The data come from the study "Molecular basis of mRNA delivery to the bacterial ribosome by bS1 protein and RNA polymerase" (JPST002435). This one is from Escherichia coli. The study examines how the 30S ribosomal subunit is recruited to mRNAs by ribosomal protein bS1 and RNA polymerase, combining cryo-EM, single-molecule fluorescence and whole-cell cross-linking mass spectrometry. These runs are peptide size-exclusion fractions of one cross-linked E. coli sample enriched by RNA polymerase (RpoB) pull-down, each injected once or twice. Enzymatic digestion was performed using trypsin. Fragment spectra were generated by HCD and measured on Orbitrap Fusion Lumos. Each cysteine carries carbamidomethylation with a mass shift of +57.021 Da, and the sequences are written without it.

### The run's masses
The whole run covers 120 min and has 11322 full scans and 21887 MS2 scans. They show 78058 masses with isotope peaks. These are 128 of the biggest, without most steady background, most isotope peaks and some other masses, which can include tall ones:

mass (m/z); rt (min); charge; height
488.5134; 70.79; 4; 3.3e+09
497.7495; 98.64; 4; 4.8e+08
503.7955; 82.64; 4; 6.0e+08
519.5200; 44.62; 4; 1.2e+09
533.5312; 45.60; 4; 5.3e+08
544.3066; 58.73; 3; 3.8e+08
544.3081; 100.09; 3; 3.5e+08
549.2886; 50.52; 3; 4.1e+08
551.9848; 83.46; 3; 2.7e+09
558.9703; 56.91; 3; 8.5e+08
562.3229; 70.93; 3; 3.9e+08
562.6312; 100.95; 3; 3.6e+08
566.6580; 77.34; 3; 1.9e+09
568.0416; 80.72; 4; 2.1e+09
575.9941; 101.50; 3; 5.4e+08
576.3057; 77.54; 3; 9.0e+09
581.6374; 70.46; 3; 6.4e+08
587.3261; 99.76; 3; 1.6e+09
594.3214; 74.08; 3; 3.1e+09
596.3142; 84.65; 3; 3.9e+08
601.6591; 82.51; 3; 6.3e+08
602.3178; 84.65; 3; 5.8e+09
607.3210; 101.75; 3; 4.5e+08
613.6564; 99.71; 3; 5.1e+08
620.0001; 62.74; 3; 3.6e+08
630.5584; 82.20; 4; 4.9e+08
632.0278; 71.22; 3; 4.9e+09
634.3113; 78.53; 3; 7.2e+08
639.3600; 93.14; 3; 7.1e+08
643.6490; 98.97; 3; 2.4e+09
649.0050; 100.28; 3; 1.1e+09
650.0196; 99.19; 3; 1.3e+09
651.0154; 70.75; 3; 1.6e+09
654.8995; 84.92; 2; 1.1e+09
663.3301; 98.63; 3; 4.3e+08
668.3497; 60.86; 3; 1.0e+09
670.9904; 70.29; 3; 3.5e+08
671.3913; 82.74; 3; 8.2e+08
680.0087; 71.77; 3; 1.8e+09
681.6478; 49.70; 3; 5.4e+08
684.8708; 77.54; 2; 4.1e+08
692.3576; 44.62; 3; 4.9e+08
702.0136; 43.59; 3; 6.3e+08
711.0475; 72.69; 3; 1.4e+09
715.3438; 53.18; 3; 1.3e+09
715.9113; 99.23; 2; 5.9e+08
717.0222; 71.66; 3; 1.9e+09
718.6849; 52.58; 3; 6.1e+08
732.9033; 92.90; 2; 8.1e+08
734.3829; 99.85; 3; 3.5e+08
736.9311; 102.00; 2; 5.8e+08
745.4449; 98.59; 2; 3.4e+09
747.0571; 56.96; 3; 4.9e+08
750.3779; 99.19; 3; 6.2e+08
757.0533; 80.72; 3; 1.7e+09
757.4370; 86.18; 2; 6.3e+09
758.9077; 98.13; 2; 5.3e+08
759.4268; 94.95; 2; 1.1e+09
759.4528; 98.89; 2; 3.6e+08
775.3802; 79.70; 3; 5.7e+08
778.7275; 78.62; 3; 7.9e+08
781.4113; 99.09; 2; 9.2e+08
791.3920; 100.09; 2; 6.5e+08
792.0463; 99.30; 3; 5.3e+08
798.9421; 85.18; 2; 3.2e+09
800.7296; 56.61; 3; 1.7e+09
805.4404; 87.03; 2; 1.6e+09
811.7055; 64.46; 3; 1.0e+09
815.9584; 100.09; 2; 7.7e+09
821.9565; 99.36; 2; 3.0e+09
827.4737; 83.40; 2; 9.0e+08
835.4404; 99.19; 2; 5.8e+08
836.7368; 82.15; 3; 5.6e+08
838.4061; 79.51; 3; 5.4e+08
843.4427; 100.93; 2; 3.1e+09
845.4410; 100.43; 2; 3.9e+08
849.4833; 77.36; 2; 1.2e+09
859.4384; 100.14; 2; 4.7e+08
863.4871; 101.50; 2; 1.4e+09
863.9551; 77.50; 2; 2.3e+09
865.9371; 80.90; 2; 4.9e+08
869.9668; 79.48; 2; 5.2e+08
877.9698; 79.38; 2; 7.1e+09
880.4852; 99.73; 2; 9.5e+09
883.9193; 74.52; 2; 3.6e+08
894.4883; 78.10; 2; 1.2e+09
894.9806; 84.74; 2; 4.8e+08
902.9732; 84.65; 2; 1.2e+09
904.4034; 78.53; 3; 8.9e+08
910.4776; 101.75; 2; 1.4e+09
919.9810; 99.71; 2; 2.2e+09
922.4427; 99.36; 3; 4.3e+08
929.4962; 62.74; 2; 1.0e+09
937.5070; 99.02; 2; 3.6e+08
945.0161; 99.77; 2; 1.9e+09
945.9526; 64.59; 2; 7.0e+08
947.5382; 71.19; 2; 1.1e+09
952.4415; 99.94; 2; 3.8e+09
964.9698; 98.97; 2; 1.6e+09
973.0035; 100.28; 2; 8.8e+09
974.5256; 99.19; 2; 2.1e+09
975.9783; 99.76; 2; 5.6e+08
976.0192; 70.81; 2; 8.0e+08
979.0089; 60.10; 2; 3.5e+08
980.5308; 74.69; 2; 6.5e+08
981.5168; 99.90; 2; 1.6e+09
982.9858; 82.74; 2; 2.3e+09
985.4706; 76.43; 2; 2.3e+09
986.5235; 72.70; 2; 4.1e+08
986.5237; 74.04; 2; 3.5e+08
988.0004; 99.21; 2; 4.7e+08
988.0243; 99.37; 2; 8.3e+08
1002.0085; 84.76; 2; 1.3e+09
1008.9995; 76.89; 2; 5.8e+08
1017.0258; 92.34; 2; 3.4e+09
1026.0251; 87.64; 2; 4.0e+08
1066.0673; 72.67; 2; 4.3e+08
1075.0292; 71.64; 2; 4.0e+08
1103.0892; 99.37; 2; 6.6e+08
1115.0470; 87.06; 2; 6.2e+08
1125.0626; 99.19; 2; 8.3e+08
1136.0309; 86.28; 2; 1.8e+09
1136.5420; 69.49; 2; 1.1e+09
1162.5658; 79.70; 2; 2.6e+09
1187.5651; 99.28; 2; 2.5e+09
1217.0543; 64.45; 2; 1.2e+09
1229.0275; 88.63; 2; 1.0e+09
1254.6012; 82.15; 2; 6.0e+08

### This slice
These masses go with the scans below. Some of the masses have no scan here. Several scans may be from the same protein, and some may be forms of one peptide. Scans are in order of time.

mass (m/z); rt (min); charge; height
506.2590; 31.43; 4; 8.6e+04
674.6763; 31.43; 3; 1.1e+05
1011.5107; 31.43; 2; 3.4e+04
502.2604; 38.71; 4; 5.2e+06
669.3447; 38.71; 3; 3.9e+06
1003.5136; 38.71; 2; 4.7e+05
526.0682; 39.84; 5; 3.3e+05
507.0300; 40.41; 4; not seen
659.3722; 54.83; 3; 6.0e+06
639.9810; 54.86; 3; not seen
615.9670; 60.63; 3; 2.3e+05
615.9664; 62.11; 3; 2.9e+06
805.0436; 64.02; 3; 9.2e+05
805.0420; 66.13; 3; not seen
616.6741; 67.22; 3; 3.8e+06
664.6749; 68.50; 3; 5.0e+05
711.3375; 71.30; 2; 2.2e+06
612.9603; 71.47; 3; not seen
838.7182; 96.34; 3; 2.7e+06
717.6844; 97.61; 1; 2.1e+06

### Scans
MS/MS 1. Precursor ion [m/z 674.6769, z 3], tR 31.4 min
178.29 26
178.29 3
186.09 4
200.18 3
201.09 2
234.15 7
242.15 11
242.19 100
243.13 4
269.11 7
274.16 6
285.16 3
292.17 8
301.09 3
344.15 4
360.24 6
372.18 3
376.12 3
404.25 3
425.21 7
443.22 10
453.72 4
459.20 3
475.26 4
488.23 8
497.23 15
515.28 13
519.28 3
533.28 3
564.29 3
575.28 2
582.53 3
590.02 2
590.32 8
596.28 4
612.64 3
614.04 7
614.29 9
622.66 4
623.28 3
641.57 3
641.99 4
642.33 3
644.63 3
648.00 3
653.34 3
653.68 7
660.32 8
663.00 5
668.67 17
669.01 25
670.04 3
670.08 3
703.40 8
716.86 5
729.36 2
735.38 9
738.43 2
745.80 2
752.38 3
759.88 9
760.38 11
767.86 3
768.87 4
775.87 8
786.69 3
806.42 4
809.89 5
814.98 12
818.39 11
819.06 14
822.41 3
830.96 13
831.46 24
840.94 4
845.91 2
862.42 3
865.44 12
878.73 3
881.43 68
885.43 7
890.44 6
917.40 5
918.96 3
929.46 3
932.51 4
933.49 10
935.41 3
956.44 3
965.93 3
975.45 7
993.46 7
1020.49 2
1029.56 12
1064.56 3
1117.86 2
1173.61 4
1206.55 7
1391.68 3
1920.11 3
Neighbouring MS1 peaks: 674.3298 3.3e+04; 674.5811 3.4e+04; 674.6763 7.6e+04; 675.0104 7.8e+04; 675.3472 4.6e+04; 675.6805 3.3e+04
Labelled peaks:
m/z 234.15: y(2)
m/z 404.25: y(4)
m/z 425.21: b(7)²⁺
m/z 453.72: b(8)²⁺
m/z 488.23: b(9)-H2O²⁺
m/z 497.23: b(9)²⁺
m/z 515.28: y(10)²⁺
m/z 519.28: y(5)
m/z 590.32: y(6)
m/z 596.28: b(11)²⁺
m/z 612.64: y(17)³⁺
m/z 642.33: y(13)-H2O²⁺
m/z 653.34: p-CH4SO³⁺
m/z 660.32: b(12)²⁺
m/z 668.67: p-H2O³⁺
m/z 669.01: p-NH3³⁺
m/z 703.40: y(7)
m/z 716.86: b(13)²⁺
m/z 752.38: b(14)²⁺
m/z 809.89: b(15)²⁺
m/z 831.46: y(8)
m/z 929.46: b(18)-H2O²⁺
m/z 932.51: y(9)
m/z 975.45: b(9)-H2O
m/z 993.46: b(9)
m/z 1029.56: y(10)
m/z 1173.61: y(12)
Interpretation: VSLHM[+15.9949]HQGSPTQIADAVSK
Estimated confidence: 99%
Alternatives: none close
From: HTH-type transcriptional regulator CysB (cysB, P0A9F5)

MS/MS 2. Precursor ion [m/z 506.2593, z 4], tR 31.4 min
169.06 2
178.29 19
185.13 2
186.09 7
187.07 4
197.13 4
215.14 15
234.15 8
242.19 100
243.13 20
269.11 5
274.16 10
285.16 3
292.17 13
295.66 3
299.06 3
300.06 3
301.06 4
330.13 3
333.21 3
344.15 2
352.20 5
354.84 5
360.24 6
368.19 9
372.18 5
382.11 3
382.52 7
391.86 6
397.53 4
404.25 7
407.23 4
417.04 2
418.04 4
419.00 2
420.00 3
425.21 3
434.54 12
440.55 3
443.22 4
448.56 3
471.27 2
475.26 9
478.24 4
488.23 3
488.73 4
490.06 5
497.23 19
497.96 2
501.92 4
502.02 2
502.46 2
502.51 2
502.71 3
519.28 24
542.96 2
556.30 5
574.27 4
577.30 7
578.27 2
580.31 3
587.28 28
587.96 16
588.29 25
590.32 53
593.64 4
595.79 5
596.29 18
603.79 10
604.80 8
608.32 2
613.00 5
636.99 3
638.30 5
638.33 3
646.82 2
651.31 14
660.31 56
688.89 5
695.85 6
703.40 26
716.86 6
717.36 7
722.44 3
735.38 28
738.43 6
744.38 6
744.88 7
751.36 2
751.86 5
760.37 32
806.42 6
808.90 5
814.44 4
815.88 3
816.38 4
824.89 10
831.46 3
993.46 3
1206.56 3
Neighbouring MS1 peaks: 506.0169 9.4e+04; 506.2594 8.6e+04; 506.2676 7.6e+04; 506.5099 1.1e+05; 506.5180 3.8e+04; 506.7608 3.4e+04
The same neutral mass as scan 1, at another charge and at about the same time. The peaks in common include scan 1's b(12)²⁺, b(13)²⁺, y(2), y(4), y(5), y(6), y(7) and y(8).
Labelled peaks:
m/z 234.15: y(2)
m/z 295.66: y(6)²⁺
m/z 333.21: y(3)
m/z 352.20: y(7)²⁺
m/z 404.25: y(4)
m/z 407.23: y(8)-H2O²⁺
m/z 425.21: b(7)²⁺
m/z 440.55: b(12)³⁺
m/z 478.24: b(13)³⁺
m/z 488.23: b(9)-H2O²⁺
m/z 497.23: b(9)²⁺
m/z 501.92: b(14)³⁺
m/z 519.28: y(5)
m/z 587.28: b(11)-H2O²⁺
m/z 590.32: y(6)
m/z 596.29: b(11)²⁺
m/z 651.31: b(12)-H2O²⁺
m/z 660.31: b(12)²⁺
m/z 703.40: y(7)
m/z 716.86: b(13)²⁺
m/z 717.36: b(13)²⁺ isotope
m/z 814.44: y(8)-NH3
m/z 831.46: y(8)
m/z 993.46: b(9)
Interpretation: VSLHM[+15.9949]HQGSPTQIADAVSK
Estimated confidence: 99%
Alternatives: none close
From: HTH-type transcriptional regulator CysB (cysB, P0A9F5)

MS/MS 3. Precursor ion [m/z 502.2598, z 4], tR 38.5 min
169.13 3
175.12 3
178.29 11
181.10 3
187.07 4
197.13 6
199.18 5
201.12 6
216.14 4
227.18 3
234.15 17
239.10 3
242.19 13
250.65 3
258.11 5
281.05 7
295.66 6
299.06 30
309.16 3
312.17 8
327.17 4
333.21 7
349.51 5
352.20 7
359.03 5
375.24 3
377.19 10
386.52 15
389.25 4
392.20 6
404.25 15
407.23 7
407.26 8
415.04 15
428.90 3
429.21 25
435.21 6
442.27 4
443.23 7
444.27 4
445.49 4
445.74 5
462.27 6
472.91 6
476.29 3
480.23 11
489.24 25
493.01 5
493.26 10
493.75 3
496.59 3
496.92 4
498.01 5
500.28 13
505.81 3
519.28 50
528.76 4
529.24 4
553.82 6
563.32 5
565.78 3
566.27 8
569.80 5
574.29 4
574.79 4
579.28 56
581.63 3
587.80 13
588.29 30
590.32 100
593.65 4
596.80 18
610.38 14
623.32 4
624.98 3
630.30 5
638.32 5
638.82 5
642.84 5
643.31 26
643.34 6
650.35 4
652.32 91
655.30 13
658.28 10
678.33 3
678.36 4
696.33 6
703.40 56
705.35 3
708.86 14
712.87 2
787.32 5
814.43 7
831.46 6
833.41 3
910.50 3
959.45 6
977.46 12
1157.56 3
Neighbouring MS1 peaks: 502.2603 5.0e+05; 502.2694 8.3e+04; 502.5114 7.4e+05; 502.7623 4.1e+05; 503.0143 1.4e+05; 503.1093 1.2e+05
Against scan 2, this peptide measures about 16.00 Da lighter. The peaks in common include that scan's y(3), y(4), y(5), y(6), y(6)²⁺, y(7), y(7)²⁺ and y(8). Moved by the same mass, divided by the ion's charge: that scan's b(9) to 977.46, b(9)²⁺ to 489.24, b(11)²⁺ to 588.29, b(12)²⁺ to 652.32, b(12)³⁺ to 435.21.
Labelled peaks:
m/z 187.07: AD internal
m/z 201.12: SL internal
m/z 216.14: y(2)-H2O
m/z 234.15: y(2)
m/z 258.11: ADA internal
m/z 295.66: y(6)²⁺
m/z 309.16: PTQ-H2O internal
m/z 327.17: PTQ internal
m/z 333.21: y(3)
m/z 352.20: y(7)²⁺
m/z 404.25: y(4)
m/z 407.23: y(8)-H2O²⁺
m/z 435.21: b(12)³⁺
m/z 472.91: b(13)³⁺
m/z 480.23: b(9)-H2O²⁺
m/z 489.24: b(9)²⁺
m/z 496.59: b(14)³⁺
m/z 496.92: b(14)³⁺ isotope
m/z 498.01: p-NH3⁴⁺
m/z 519.28: y(5)
m/z 528.76: b(10)-H2O²⁺
m/z 579.28: b(11)-H2O²⁺
m/z 588.29: b(11)²⁺
m/z 590.32: y(6)
m/z 643.31: b(12)-H2O²⁺
m/z 652.32: b(12)²⁺
m/z 703.40: y(7)
m/z 705.35: b(6)
m/z 708.86: b(13)²⁺
m/z 814.43: y(8)-NH3
m/z 831.46: y(8)
m/z 833.41: b(7)
m/z 959.45: b(9)-H2O
m/z 977.46: b(9)
m/z 1157.56: b(11)-H2O
Interpretation: VSLHMHQGSPTQIADAVSK
Estimated confidence: 99%
Alternatives: none close
From: HTH-type transcriptional regulator CysB (cysB, P0A9F5)

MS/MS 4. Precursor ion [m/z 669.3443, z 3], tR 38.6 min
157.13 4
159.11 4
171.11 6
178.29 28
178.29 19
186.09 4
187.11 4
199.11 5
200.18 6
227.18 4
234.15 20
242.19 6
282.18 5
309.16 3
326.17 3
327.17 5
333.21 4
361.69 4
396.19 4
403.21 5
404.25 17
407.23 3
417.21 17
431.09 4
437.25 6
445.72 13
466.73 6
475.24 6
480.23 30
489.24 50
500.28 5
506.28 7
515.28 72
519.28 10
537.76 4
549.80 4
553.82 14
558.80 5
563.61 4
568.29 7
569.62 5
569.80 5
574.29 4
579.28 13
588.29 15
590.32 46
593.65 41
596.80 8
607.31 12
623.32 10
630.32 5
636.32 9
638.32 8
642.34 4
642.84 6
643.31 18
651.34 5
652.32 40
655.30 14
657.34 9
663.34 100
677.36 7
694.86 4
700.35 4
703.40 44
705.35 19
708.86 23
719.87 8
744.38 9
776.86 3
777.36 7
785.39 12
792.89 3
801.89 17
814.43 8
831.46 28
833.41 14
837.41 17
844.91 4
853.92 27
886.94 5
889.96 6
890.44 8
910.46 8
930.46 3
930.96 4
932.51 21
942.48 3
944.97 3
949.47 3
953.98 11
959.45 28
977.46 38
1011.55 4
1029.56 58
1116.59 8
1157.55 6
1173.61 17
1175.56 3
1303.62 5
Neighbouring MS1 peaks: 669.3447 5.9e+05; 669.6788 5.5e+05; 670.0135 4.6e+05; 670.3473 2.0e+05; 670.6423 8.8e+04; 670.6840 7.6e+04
The same neutral mass as scan 3, in a different charge state and at about the same time. Recurring here: scan 3's b(13)²⁺, y(2), y(3), y(4), y(5), y(6), y(7) and y(8).
Labelled peaks:
m/z 159.11: a(2)
m/z 171.11: AV internal
m/z 186.09: QG internal
m/z 187.11: b(2)
m/z 199.11: PT internal
m/z 234.15: y(2)
m/z 282.18: b(3)-H2O
m/z 309.16: PTQ-H2O internal
m/z 327.17: PTQ internal
m/z 333.21: y(3)
m/z 404.25: y(4)
m/z 407.23: y(8)-H2O²⁺
m/z 417.21: b(7)²⁺
m/z 437.25: b(4)
m/z 445.72: b(8)²⁺
m/z 480.23: b(9)-H2O²⁺
m/z 489.24: b(9)²⁺
m/z 506.28: y(10)-H2O²⁺
m/z 515.28: y(10)²⁺
m/z 519.28: y(5)
m/z 537.76: b(10)²⁺
m/z 549.80: y(11)-H2O²⁺
m/z 558.80: y(11)²⁺
m/z 568.29: b(5)
m/z 569.62: y(16)³⁺
m/z 579.28: b(11)-H2O²⁺
m/z 588.29: b(11)²⁺
m/z 590.32: y(6)
m/z 607.31: y(17)³⁺
m/z 636.32: y(18)³⁺
m/z 642.34: y(13)-H2O²⁺
m/z 643.31: b(12)-H2O²⁺
m/z 651.34: y(13)²⁺
m/z 652.32: b(12)²⁺
m/z 663.34: p-H2O³⁺
m/z 677.36: a(6)
m/z 700.35: b(13)-NH3²⁺
m/z 703.40: y(7)
m/z 705.35: b(6)
m/z 708.86: b(13)²⁺
m/z 719.87: y(14)²⁺
m/z 744.38: b(14)²⁺
m/z 785.39: y(15)²⁺
m/z 792.89: b(15)-H2O²⁺
m/z 801.89: b(15)²⁺
m/z 814.43: y(8)-NH3
m/z 831.46: y(8)
m/z 833.41: b(7)
m/z 837.41: b(16)²⁺
m/z 844.91: y(16)-H2O²⁺
m/z 853.92: y(16)²⁺
m/z 886.94: b(17)²⁺
m/z 890.44: b(8)
m/z 910.46: y(17)²⁺
m/z 930.46: b(18)²⁺
m/z 930.96: b(18)²⁺ isotope
m/z 932.51: y(9)
m/z 944.97: y(18)-H2O²⁺
m/z 949.47: a(9)
m/z 953.98: y(18)²⁺
m/z 959.45: b(9)-H2O
m/z 977.46: b(9)
m/z 1011.55: y(10)-H2O
m/z 1029.56: y(10)
m/z 1116.59: y(11)
m/z 1157.55: b(11)-H2O
m/z 1173.61: y(12)
m/z 1175.56: b(11)
m/z 1303.62: b(12)
Interpretation: VSLHMHQGSPTQIADAVSK
Estimated confidence: 99%
Alternatives: none close
From: HTH-type transcriptional regulator CysB (cysB, P0A9F5)

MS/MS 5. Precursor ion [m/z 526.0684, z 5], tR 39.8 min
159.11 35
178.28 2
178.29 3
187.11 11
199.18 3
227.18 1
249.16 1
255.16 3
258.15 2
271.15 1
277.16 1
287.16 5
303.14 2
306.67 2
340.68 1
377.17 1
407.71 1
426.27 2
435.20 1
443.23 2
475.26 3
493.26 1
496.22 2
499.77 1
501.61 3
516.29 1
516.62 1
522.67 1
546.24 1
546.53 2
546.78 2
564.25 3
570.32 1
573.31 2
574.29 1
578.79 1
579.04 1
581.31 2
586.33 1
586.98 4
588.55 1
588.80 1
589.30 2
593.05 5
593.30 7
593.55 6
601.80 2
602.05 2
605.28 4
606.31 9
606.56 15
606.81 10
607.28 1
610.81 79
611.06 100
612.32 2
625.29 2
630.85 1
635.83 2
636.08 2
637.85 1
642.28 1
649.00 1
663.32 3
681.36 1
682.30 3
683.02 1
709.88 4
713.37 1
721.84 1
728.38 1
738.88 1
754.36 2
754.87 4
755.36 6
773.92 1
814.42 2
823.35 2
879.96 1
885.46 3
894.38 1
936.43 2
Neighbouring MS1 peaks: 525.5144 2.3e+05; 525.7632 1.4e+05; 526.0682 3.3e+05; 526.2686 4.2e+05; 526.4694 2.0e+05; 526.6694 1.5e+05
Labelled peaks:
m/z 159.11: a(2)
m/z 187.11: b(2)
m/z 258.15: b(3)
m/z 306.67: y(5)²⁺
m/z 407.71: y(7)²⁺
m/z 443.23: y(8)²⁺
m/z 475.26: y(4)
m/z 499.77: y(9)²⁺
m/z 516.29: y(14)³⁺
m/z 516.62: y(14)³⁺ isotope
m/z 522.67: p-NH3⁵⁺
m/z 581.31: y(10)²⁺
m/z 586.98: y(16)³⁺
m/z 612.32: y(5)
m/z 637.85: y(11)²⁺
m/z 649.00: y(17)³⁺
m/z 681.36: y(12)²⁺
m/z 709.88: y(13)²⁺
m/z 713.37: y(6)
m/z 728.38: y(19)³⁺
m/z 773.92: y(14)²⁺
m/z 814.42: y(7)
m/z 879.96: y(16)²⁺
m/z 885.46: y(8)
Interpretation: SVAGEHTWPDKGSLYIATTHTQAR
Estimated confidence: 99%
Alternatives: none close
From: HTH-type transcriptional regulator CysB (cysB, P0A9F5)

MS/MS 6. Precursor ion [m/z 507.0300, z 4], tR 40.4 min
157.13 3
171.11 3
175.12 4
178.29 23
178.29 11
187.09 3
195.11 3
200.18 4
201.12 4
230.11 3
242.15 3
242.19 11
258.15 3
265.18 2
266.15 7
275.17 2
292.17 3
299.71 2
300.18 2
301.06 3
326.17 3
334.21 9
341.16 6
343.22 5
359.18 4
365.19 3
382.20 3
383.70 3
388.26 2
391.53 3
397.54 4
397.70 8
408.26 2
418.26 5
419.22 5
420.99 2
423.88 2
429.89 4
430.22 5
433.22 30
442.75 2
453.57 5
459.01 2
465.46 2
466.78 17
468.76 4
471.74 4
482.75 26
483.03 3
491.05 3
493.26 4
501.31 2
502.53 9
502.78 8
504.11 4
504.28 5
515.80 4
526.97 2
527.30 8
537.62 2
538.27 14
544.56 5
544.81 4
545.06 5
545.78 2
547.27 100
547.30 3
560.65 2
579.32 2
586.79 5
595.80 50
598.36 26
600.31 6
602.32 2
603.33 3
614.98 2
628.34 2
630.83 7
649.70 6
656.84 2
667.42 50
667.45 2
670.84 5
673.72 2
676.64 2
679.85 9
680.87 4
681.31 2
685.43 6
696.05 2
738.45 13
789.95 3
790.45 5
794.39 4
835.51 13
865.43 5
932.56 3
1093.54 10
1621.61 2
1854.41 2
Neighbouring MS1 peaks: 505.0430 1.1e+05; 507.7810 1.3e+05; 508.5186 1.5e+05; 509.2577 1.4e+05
Labelled peaks:
m/z 171.11: AV internal
m/z 195.11: PP internal
m/z 242.15: LQ internal
m/z 258.15: y(2)-NH3
m/z 266.15: PPA internal
m/z 275.17: y(2)
m/z 326.17: VEP internal
m/z 334.21: y(6)²⁺
m/z 341.16: b(6)²⁺
m/z 365.19: b(10)³⁺
m/z 388.26: y(3)
m/z 397.54: b(11)³⁺
m/z 397.70: b(7)²⁺
m/z 418.26: y(8)²⁺
m/z 429.89: b(12)³⁺
m/z 430.22: b(12)³⁺ isotope
m/z 433.22: b(8)²⁺
m/z 453.57: b(13)³⁺
m/z 466.78: y(9)²⁺
m/z 482.75: b(9)²⁺
m/z 502.53: p-H2O⁴⁺
m/z 502.78: p-NH3⁴⁺
m/z 538.27: b(10)-H2O²⁺
m/z 547.27: b(10)²⁺
m/z 586.79: b(11)-H2O²⁺
m/z 595.80: b(11)²⁺
m/z 667.42: y(6)
m/z 670.84: b(13)-H2O²⁺
m/z 679.85: b(13)²⁺
m/z 681.31: b(6)
m/z 738.45: y(7)
m/z 789.95: y(15)-H2O²⁺
m/z 790.45: y(15)-H2O²⁺ isotope
m/z 794.39: b(7)
m/z 835.51: y(8)
m/z 865.43: b(8)
m/z 932.56: y(9)
m/z 1093.54: b(10)
Interpretation: TGNRHDLAVEPPAPT[-18.0106]VLQK
Estimated confidence: 85%
Alternatives: none close
From: Phosphopentomutase (deoB, P0A6K8)

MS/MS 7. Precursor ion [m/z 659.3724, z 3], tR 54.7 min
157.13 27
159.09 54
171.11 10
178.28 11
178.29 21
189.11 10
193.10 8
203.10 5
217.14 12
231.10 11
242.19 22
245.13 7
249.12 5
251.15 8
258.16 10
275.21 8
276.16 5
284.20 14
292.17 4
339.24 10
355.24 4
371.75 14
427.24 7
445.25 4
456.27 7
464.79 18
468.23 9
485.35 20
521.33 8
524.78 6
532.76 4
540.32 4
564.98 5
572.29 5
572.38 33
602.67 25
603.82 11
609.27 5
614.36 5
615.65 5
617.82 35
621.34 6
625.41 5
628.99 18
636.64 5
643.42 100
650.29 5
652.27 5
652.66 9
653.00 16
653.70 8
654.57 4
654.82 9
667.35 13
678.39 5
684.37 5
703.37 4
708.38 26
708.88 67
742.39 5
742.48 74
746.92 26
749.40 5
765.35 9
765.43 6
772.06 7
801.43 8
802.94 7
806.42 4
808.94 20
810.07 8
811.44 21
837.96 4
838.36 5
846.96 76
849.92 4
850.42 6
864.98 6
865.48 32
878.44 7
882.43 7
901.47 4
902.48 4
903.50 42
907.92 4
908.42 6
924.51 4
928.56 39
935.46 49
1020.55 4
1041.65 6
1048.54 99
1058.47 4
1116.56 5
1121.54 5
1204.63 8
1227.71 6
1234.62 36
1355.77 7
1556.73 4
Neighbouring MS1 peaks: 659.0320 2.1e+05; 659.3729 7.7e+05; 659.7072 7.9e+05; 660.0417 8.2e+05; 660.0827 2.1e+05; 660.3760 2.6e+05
Labelled peaks:
m/z 159.09: imm W
m/z 171.11: b(2)
m/z 242.19: LK internal
m/z 275.21: y(2)
m/z 284.20: b(3)
m/z 339.24: PLK internal
m/z 355.24: b(4)
m/z 371.75: y(7)²⁺
m/z 456.27: y(8)-NH3²⁺
m/z 464.79: y(8)²⁺
m/z 468.23: b(9)²⁺
m/z 485.35: y(4)
m/z 521.33: y(9)²⁺
m/z 524.78: b(10)²⁺
m/z 564.98: y(15)³⁺
m/z 572.38: y(5)
m/z 602.67: y(16)³⁺
m/z 614.36: y(11)²⁺
m/z 617.82: b(11)²⁺
m/z 621.34: b(6)
m/z 625.41: y(6)-H2O
m/z 643.42: y(6)
m/z 653.70: p-NH3³⁺
m/z 667.35: b(12)²⁺
m/z 678.39: y(12)²⁺
m/z 742.48: y(7)
m/z 746.92: y(13)²⁺
m/z 749.40: b(7)
m/z 806.42: b(8)
m/z 811.44: y(14)²⁺
m/z 837.96: y(15)-H2O²⁺
m/z 846.96: y(15)²⁺
m/z 903.50: y(16)²⁺
m/z 928.56: y(8)
m/z 935.46: b(9)
m/z 1020.55: a(10)
m/z 1041.65: y(9)
m/z 1048.54: b(10)
m/z 1227.71: y(11)
m/z 1234.62: b(11)
m/z 1355.77: y(12)
Interpretation: GLIAEHQGELWVASPLKK
Estimated confidence: 99%
Alternatives: none close
From: Nitrite reductase (NADH) small subunit (nirD, P0A9I9)

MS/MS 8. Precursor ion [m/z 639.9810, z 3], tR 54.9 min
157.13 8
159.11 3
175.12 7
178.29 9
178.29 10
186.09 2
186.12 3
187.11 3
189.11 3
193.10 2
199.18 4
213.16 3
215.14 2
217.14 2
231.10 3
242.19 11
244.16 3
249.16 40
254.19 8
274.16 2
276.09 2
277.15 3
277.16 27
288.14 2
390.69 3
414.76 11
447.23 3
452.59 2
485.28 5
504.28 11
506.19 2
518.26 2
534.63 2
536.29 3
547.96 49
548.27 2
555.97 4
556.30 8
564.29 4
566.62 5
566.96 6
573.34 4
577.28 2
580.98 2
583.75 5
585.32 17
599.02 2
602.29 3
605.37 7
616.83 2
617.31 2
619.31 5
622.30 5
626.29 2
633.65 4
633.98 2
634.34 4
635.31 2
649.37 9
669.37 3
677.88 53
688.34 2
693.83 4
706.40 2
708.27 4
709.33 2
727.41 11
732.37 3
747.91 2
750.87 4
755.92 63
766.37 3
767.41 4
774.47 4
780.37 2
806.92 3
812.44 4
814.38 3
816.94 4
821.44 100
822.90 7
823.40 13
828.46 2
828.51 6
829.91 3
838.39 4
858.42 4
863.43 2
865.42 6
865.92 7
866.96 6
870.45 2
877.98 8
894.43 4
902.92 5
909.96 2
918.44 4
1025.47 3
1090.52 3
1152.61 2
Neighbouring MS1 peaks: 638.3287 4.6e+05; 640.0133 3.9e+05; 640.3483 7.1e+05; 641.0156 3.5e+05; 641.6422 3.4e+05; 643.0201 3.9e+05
Labelled peaks:
m/z 254.19: a(3)
m/z 390.69: b(7)²⁺
m/z 447.23: b(8)²⁺
m/z 518.26: y(5)
m/z 548.27: b(10)²⁺
m/z 602.29: y(6)-NH3
m/z 619.31: y(6)
m/z 633.98: p-H2O³⁺
m/z 766.37: y(7)
m/z 780.37: b(7)
m/z 823.40: y(8)
m/z 894.43: y(9)
m/z 902.92: y(17)²⁺
m/z 1025.47: y(10)
Interpretation: IPADHM[+15.9949]VLMAGFTAGNEK
Estimated confidence: 90%
Alternatives: none close
From: Bifunctional aspartokinase/homoserine dehydrogenase 1 (thrA, P00561)

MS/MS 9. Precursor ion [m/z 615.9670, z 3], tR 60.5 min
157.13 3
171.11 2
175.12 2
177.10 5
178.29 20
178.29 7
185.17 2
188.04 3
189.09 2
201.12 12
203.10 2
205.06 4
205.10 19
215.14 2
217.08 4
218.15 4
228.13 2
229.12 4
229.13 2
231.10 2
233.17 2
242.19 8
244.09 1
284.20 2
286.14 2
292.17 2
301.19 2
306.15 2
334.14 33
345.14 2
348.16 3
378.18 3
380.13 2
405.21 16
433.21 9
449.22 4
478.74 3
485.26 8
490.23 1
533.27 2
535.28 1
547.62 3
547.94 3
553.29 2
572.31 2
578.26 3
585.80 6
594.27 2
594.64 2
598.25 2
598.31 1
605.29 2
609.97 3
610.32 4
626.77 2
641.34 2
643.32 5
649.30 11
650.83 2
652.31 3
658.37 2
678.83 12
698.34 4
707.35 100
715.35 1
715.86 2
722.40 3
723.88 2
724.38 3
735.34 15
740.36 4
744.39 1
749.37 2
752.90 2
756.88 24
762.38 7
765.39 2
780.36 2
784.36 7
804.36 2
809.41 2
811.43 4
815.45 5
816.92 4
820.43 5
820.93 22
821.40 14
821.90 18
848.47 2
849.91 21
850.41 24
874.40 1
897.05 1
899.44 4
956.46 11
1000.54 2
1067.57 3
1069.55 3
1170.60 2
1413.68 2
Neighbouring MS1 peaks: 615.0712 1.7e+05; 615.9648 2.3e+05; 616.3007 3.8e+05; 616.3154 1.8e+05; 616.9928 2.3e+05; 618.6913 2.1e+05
Labelled peaks: -
Interpretation: unassigned

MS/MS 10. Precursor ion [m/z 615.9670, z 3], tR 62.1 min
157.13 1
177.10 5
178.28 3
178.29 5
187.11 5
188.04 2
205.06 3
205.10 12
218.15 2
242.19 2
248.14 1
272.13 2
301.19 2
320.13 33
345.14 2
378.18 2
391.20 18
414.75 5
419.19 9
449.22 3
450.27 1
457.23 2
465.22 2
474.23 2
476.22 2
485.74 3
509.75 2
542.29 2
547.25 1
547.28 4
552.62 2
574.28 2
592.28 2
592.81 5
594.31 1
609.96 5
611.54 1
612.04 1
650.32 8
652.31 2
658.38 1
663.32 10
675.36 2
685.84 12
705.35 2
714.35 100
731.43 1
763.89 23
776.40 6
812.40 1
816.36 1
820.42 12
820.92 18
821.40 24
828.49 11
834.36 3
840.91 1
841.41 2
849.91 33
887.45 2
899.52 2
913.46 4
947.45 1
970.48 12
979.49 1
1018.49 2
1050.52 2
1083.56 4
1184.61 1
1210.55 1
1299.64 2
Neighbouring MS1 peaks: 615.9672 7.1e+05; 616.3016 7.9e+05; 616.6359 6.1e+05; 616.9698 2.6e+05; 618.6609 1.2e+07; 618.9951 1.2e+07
Labelled peaks:
m/z 177.10: a(2)
m/z 205.10: b(2)
m/z 218.15: y(2)
m/z 272.13: GDV internal
m/z 320.13: b(3)
m/z 345.14: GADT internal
m/z 378.18: y(3)
m/z 391.20: a(4)
m/z 419.19: b(4)
m/z 449.22: y(4)
m/z 457.23: y(8)²⁺
m/z 476.22: b(5)
m/z 485.74: y(9)²⁺
m/z 542.29: y(10)²⁺
m/z 547.25: b(6)
m/z 592.28: y(5)
m/z 592.81: y(11)²⁺
m/z 609.96: p-H2O³⁺
m/z 650.32: y(12)²⁺
m/z 663.32: y(6)
m/z 685.84: y(13)²⁺
m/z 705.35: y(14)-H2O²⁺
m/z 714.35: y(14)²⁺
m/z 763.89: y(15)²⁺
m/z 776.40: y(7)
m/z 812.40: y(16)-H2O²⁺
m/z 821.40: y(16)²⁺
m/z 840.91: y(17)-H2O²⁺
m/z 841.41: y(17)-NH3²⁺
m/z 849.91: y(17)²⁺
m/z 913.46: y(8)
m/z 970.48: y(9)
m/z 1083.56: y(10)
m/z 1184.61: y(11)
m/z 1299.64: y(12)
Interpretation: FGDVGADTLGHIAE[+14.0157]ACAK
Estimated confidence: 90%
Alternatives: none close
From: Phosphopentomutase (deoB, P0A6K8)

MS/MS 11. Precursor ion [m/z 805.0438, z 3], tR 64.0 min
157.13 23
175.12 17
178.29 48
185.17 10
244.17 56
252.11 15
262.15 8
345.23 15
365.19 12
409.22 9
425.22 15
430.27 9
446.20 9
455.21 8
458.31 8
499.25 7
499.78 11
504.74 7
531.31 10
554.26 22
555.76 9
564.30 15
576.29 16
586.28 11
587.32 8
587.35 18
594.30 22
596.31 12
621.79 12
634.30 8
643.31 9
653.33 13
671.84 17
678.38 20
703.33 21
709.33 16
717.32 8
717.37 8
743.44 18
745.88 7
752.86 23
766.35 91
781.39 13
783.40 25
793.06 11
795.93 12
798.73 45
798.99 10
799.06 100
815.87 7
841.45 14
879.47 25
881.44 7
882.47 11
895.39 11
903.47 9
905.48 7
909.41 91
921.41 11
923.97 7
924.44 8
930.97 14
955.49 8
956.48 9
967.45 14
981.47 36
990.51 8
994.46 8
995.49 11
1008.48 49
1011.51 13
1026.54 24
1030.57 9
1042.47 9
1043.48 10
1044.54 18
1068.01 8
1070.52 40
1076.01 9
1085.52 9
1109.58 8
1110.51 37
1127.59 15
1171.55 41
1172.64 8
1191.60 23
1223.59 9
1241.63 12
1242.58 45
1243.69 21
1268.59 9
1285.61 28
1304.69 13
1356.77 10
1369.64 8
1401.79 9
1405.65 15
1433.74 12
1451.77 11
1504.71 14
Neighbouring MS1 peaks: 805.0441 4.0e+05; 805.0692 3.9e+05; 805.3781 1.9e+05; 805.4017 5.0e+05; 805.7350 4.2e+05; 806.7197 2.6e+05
Labelled peaks:
m/z 157.13: a(2)
m/z 175.12: y(1)
m/z 409.22: y(3)
m/z 446.20: y(8)-H2O²⁺
m/z 455.21: y(8)²⁺
m/z 499.25: b(5)
m/z 504.74: y(9)²⁺
m/z 594.30: y(5)
m/z 621.79: y(11)²⁺
m/z 709.33: y(6)
m/z 766.35: y(7)
m/z 783.40: b(8)
m/z 815.87: y(14)²⁺
m/z 882.47: b(9)
m/z 909.41: y(8)
m/z 1008.48: y(9)
m/z 1011.51: b(10)
m/z 1171.55: b(11)
m/z 1242.58: b(12)
m/z 1405.65: b(13)
m/z 1504.71: b(14)
Interpretation: ALQGEQGVVECAYVE[+14.0157]GDGQYAR
Estimated confidence: 90%
Alternatives: none close
From: Malate dehydrogenase (mdh, P61891)

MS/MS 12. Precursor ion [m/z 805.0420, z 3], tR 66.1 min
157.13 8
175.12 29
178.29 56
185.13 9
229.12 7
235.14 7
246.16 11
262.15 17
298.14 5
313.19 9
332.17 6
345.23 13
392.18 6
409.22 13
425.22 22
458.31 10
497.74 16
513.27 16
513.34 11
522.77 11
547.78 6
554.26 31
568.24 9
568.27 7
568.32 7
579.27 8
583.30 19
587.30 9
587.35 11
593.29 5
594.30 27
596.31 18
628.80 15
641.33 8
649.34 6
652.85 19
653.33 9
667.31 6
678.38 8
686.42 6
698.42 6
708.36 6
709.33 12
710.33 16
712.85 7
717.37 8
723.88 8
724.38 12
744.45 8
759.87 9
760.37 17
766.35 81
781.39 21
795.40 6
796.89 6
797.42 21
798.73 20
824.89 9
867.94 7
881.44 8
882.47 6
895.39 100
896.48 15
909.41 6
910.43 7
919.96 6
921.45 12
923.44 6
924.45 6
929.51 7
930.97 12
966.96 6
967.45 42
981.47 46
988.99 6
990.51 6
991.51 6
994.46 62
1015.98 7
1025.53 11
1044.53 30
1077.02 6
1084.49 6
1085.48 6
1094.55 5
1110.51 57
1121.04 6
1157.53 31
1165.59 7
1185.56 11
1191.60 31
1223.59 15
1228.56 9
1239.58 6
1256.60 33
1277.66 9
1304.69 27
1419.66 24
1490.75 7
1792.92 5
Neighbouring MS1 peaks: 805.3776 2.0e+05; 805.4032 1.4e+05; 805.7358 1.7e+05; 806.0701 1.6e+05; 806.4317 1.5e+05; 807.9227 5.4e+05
Same precursor as scan 11, but 2 min later. A modification may sit on another residue here, which would move the fragments between the two sites. Recurring here: scan 11's y(1), y(3), y(5), y(6) and y(7).
Labelled peaks:
m/z 157.13: a(2)
m/z 175.12: y(1)
m/z 185.13: b(2)
m/z 246.16: y(2)
m/z 313.19: b(3)
m/z 392.18: YVE internal
m/z 409.22: y(3)
m/z 497.74: y(9)²⁺
m/z 513.27: b(5)
m/z 579.27: y(10)²⁺
m/z 594.30: y(5)
m/z 641.33: b(6)
m/z 709.33: y(6)
m/z 766.35: y(7)
m/z 797.42: b(8)
m/z 895.39: y(8)
m/z 896.48: b(9)
m/z 994.46: y(9)
m/z 1025.53: b(10)
m/z 1157.53: y(10)
m/z 1185.56: b(11)
m/z 1228.56: y(11)
m/z 1256.60: b(12)
m/z 1419.66: b(13)
Interpretation: ALQGE[+14.0157]QGVVECAYVEGDGQYAR
Estimated confidence: 85%
Alternatives: none close
From: Malate dehydrogenase (mdh, P61891)

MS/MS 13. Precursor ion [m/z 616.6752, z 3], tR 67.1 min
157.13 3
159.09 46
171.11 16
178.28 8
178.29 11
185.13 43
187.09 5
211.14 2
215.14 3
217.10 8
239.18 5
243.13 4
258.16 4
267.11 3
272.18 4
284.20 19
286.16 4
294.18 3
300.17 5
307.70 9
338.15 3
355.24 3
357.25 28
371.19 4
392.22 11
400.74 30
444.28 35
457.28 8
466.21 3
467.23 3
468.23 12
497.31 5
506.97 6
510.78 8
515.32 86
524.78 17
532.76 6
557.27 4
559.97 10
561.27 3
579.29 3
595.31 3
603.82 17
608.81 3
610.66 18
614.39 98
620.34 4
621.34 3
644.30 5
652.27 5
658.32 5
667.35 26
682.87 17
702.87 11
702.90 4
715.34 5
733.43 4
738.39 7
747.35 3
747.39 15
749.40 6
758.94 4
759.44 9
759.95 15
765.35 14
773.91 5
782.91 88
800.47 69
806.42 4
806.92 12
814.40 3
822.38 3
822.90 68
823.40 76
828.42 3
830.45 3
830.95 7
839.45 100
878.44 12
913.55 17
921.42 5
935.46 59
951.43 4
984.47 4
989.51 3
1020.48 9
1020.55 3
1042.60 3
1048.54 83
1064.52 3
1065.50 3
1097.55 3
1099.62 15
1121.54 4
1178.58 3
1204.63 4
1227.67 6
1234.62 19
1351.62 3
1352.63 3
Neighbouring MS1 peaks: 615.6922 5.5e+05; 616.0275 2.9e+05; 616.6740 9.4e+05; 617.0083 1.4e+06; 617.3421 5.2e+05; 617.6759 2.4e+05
Against scan 7, the neutral mass is about 128.09 Da lighter. The peaks in common include that scan's b(7), b(8), b(9), b(9)²⁺, b(10), b(10)²⁺, b(11) and b(12)²⁺. Moved by the same mass, divided by the ion's charge: that scan's y(4) to 357.25 (y(3) here), y(5) to 444.28 (y(4) here), y(6) to 515.32 (y(5) here), y(7) to 614.39 (y(6) here), y(7)²⁺ to 307.70 (y(6)²⁺ here).
Labelled peaks:
m/z 157.13: IA-CO internal
m/z 159.09: imm W
m/z 171.11: b(2)
m/z 185.13: IA internal
m/z 211.14: PL internal
m/z 215.14: EL-CO internal
m/z 243.13: EL internal
m/z 258.16: y(5)²⁺
m/z 267.11: EH internal
m/z 272.18: LW-CO internal
m/z 284.20: b(3)
m/z 286.16: WV internal
m/z 300.17: LW internal
m/z 307.70: y(6)²⁺
m/z 338.15: AEH internal
m/z 355.24: b(4)
m/z 357.25: y(3)
m/z 392.22: y(7)-NH3²⁺
m/z 400.74: y(7)²⁺
m/z 444.28: y(4)
m/z 457.28: y(8)²⁺
m/z 466.21: AEHQ internal
m/z 468.23: b(9)²⁺
m/z 497.31: y(5)-H2O
m/z 515.32: y(5)
m/z 524.78: b(10)²⁺
m/z 559.97: y(15)³⁺
m/z 608.81: b(11)-H2O²⁺
m/z 614.39: y(6)
m/z 621.34: b(6)
m/z 667.35: b(12)²⁺
m/z 682.87: y(12)²⁺
m/z 702.87: b(13)²⁺
m/z 738.39: y(13)-H2O²⁺
m/z 747.39: y(13)²⁺
m/z 749.40: b(7)
m/z 773.91: y(14)-H2O²⁺
m/z 782.91: y(14)²⁺
m/z 800.47: y(7)
m/z 806.42: b(8)
m/z 830.45: y(15)-H2O²⁺
m/z 830.95: y(15)-NH3²⁺
m/z 839.45: y(15)²⁺
m/z 913.55: y(8)
m/z 935.46: b(9)
m/z 1020.55: a(10)
m/z 1042.60: y(9)
m/z 1048.54: b(10)
m/z 1099.62: y(10)
m/z 1227.67: y(11)
m/z 1234.62: b(11)
Interpretation: GLIAEHQGELWVASPLK
Estimated confidence: 99%
Alternatives: none close
From: Nitrite reductase (NADH) small subunit (nirD, P0A9I9)

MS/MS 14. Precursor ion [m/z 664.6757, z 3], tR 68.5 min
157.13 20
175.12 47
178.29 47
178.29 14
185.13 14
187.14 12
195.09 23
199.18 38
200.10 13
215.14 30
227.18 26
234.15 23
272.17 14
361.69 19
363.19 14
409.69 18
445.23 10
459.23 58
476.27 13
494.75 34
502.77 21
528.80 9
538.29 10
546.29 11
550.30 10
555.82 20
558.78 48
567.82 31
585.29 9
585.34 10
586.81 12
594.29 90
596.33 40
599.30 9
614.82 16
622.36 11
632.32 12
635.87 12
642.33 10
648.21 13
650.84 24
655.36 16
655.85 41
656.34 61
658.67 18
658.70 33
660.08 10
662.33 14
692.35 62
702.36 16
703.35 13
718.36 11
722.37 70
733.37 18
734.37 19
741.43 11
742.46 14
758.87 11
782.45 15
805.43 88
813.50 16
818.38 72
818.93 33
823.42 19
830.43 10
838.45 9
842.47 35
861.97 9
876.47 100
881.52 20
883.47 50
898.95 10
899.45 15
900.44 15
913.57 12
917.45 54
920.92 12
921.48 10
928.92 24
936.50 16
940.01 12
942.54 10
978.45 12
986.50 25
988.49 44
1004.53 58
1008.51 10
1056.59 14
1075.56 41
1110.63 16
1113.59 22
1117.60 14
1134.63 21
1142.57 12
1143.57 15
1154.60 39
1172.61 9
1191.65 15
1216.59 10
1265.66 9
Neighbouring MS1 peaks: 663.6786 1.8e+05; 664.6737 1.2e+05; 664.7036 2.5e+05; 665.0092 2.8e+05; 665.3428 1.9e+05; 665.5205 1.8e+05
Labelled peaks:
m/z 157.13: AL-CO internal
m/z 185.13: AL internal
m/z 187.14: TL-CO internal
m/z 200.10: QA internal
m/z 215.14: TL internal
m/z 234.15: y(2)
m/z 363.19: y(3)
m/z 409.69: b(7)²⁺
m/z 459.23: b(8)²⁺
m/z 476.27: y(4)
m/z 494.75: b(9)²⁺
m/z 502.77: y(9)²⁺
m/z 538.29: y(10)²⁺
m/z 558.78: b(10)²⁺
m/z 585.29: b(11)-H2O²⁺
m/z 594.29: b(11)²⁺
m/z 632.32: b(5)
m/z 642.33: b(12)-NH3²⁺
m/z 650.84: b(12)²⁺
m/z 658.67: p-H2O³⁺
m/z 692.35: y(6)
m/z 703.35: b(6)
m/z 758.87: b(14)²⁺
m/z 805.43: y(7)
m/z 818.38: b(7)
m/z 876.47: y(8)
m/z 917.45: b(8)
m/z 988.49: b(9)
m/z 1004.53: y(9)
m/z 1075.56: y(10)
Interpretation: YRSPQADVAQALDTLESK
Estimated confidence: 99%
Alternatives: none close
From: Nicotinate phosphoribosyltransferase (pncB, Q8XDE8)
Likely co-fragmented peptide: KALTEANGDIELAIENMR, charge 3, m/z 663.34; its peaks: y(1) 175.12, y(5) 662.33, y(6) 733.37, b(9) 900.44, b(11) 1142.57

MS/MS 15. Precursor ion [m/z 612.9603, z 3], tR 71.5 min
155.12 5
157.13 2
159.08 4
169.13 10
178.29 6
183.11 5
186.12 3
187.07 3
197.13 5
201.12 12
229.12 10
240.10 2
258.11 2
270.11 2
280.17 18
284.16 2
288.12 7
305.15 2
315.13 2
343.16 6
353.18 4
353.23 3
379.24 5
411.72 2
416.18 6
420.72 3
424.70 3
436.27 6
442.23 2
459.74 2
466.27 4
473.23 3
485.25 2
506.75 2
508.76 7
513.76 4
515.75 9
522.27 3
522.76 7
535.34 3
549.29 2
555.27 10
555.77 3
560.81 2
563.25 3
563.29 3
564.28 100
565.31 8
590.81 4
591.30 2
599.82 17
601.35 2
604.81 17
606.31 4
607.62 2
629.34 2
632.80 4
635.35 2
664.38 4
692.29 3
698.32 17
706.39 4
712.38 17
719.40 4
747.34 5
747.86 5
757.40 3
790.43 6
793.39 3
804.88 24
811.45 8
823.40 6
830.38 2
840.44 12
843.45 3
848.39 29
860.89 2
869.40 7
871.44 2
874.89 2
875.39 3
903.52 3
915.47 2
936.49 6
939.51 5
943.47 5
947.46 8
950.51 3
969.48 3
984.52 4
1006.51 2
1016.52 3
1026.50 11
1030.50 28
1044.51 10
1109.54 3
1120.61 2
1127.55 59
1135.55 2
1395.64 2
Labelled peaks:
m/z 201.12: a(2)
m/z 229.12: b(2)
m/z 343.16: b(3)
m/z 442.23: b(4)
m/z 522.27: y(4)
m/z 632.80: y(10)²⁺
m/z 635.35: y(5)
m/z 698.32: y(11)²⁺
m/z 706.39: y(6)
m/z 747.86: y(12)²⁺
m/z 804.88: y(13)²⁺
m/z 843.45: y(7)
m/z 860.89: y(14)-NH3²⁺
m/z 869.40: y(14)²⁺
m/z 1006.51: y(8)
m/z 1135.55: y(9)
m/z 1395.64: y(11)
Interpretation: VENVMEEYHAIFAER
Estimated confidence: 99%
Alternatives: none close
From: Transcriptional activator protein NhaR (nhaR, P0A9G2)

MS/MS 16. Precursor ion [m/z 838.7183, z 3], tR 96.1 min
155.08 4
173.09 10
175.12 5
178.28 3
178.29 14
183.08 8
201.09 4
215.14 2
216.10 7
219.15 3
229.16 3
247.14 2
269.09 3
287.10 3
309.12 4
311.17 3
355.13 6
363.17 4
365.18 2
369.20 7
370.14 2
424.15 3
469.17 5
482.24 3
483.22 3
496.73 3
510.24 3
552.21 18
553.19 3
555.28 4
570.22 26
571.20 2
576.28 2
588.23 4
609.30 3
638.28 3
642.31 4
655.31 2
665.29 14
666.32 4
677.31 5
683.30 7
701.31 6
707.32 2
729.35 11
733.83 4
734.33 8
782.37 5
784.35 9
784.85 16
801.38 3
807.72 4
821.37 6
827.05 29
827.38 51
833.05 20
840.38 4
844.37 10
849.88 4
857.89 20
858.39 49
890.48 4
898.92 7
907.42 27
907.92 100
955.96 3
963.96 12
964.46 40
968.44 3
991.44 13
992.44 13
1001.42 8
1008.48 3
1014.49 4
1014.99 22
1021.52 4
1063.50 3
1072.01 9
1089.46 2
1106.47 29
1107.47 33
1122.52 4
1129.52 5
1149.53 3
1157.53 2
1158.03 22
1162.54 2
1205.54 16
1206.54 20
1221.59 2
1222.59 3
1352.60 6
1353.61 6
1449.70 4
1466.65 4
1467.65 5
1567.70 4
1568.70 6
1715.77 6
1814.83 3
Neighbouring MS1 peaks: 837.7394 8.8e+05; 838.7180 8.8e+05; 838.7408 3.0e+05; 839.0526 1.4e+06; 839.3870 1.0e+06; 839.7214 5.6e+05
Labelled peaks:
m/z 173.09: a(2)
m/z 175.12: y(1)
m/z 183.08: b(2)-H2O
m/z 201.09: b(2)
m/z 287.10: GDN internal
m/z 355.13: b(4)-H2O
m/z 363.17: FTN internal
m/z 365.18: y(6)²⁺
m/z 369.20: y(3)
m/z 469.17: b(5)-H2O
m/z 510.24: FTNF internal
m/z 555.28: y(4)
m/z 570.22: b(6)-H2O
m/z 571.20: b(6)-NH3
m/z 588.23: b(6)
m/z 642.31: y(5)
m/z 683.30: b(7)-H2O
m/z 701.31: b(7)
m/z 729.35: y(6)
m/z 733.83: y(12)²⁺
m/z 734.33: y(12)²⁺ isotope
m/z 782.37: b(8)-H2O
m/z 784.35: y(13)²⁺
m/z 784.85: y(13)²⁺ isotope
m/z 833.05: p-NH3³⁺
m/z 844.37: y(7)
m/z 857.89: y(14)²⁺
m/z 898.92: y(15)-NH3²⁺
m/z 907.42: y(15)²⁺
m/z 963.96: y(16)²⁺
m/z 991.44: y(8)
m/z 992.44: y(8) isotope
m/z 1014.49: y(17)²⁺
m/z 1106.47: y(9)
m/z 1107.47: y(9) isotope
m/z 1157.53: y(20)²⁺
m/z 1162.54: b(11)
m/z 1205.54: y(10)
m/z 1206.54: y(10) isotope
m/z 1352.60: y(11)
m/z 1353.61: y(11) isotope
m/z 1466.65: y(12)
m/z 1467.65: y(12) isotope
m/z 1567.70: y(13)
m/z 1568.70: y(13) isotope
Interpretation: EAGDNTIVFTNFVDFDSSWGHR
Estimated confidence: 99%
Alternatives: none close
From: Phosphopentomutase (deoB, P0A6K8)

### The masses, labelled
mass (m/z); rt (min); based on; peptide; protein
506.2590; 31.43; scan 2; VSLHM[+15.9949]HQGSPTQIADAVSK; cysB
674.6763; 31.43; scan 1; VSLHM[+15.9949]HQGSPTQIADAVSK; cysB
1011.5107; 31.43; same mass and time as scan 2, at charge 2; VSLHM[+15.9949]HQGSPTQIADAVSK; cysB
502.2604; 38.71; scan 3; VSLHMHQGSPTQIADAVSK; cysB
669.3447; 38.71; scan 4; VSLHMHQGSPTQIADAVSK; cysB
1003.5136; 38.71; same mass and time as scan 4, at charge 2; VSLHMHQGSPTQIADAVSK; cysB
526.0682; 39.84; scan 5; SVAGEHTWPDKGSLYIATTHTQAR; cysB
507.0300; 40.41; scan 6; TGNRHDLAVEPPAPT[-18.0106]VLQK; deoB
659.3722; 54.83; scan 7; GLIAEHQGELWVASPLKK; nirD
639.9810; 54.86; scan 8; IPADHM[+15.9949]VLMAGFTAGNEK; thrA
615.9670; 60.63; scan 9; unknown; -
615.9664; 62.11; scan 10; FGDVGADTLGHIAE[+14.0157]ACAK; deoB
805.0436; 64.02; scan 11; ALQGEQGVVECAYVE[+14.0157]GDGQYAR; mdh
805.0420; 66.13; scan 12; ALQGE[+14.0157]QGVVECAYVEGDGQYAR; mdh
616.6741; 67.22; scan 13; GLIAEHQGELWVASPLK; nirD
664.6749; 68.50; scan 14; YRSPQADVAQALDTLESK; pncB
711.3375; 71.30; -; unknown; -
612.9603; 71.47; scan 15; VENVMEEYHAIFAER; nhaR
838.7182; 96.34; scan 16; EAGDNTIVFTNFVDFDSSWGHR; deoB
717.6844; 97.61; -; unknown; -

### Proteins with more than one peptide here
- Scans 1, 2, 3, 4 and 5: 2 peptides of HTH-type transcriptional regulator CysB (cysB, P0A9F5). These scans cover residues 82-105 and 122-140 of its 324 residues.
- Scans 6, 10 and 16: 3 peptides of Phosphopentomutase (deoB, P0A6K8). These scans cover residues 23-40, 227-245 and 291-312 of its 407 residues.
- Scans 7 and 13: 2 peptides of Nitrite reductase (NADH) small subunit (nirD, P0A9I9). These scans cover residues 57-74 of its 108 residues.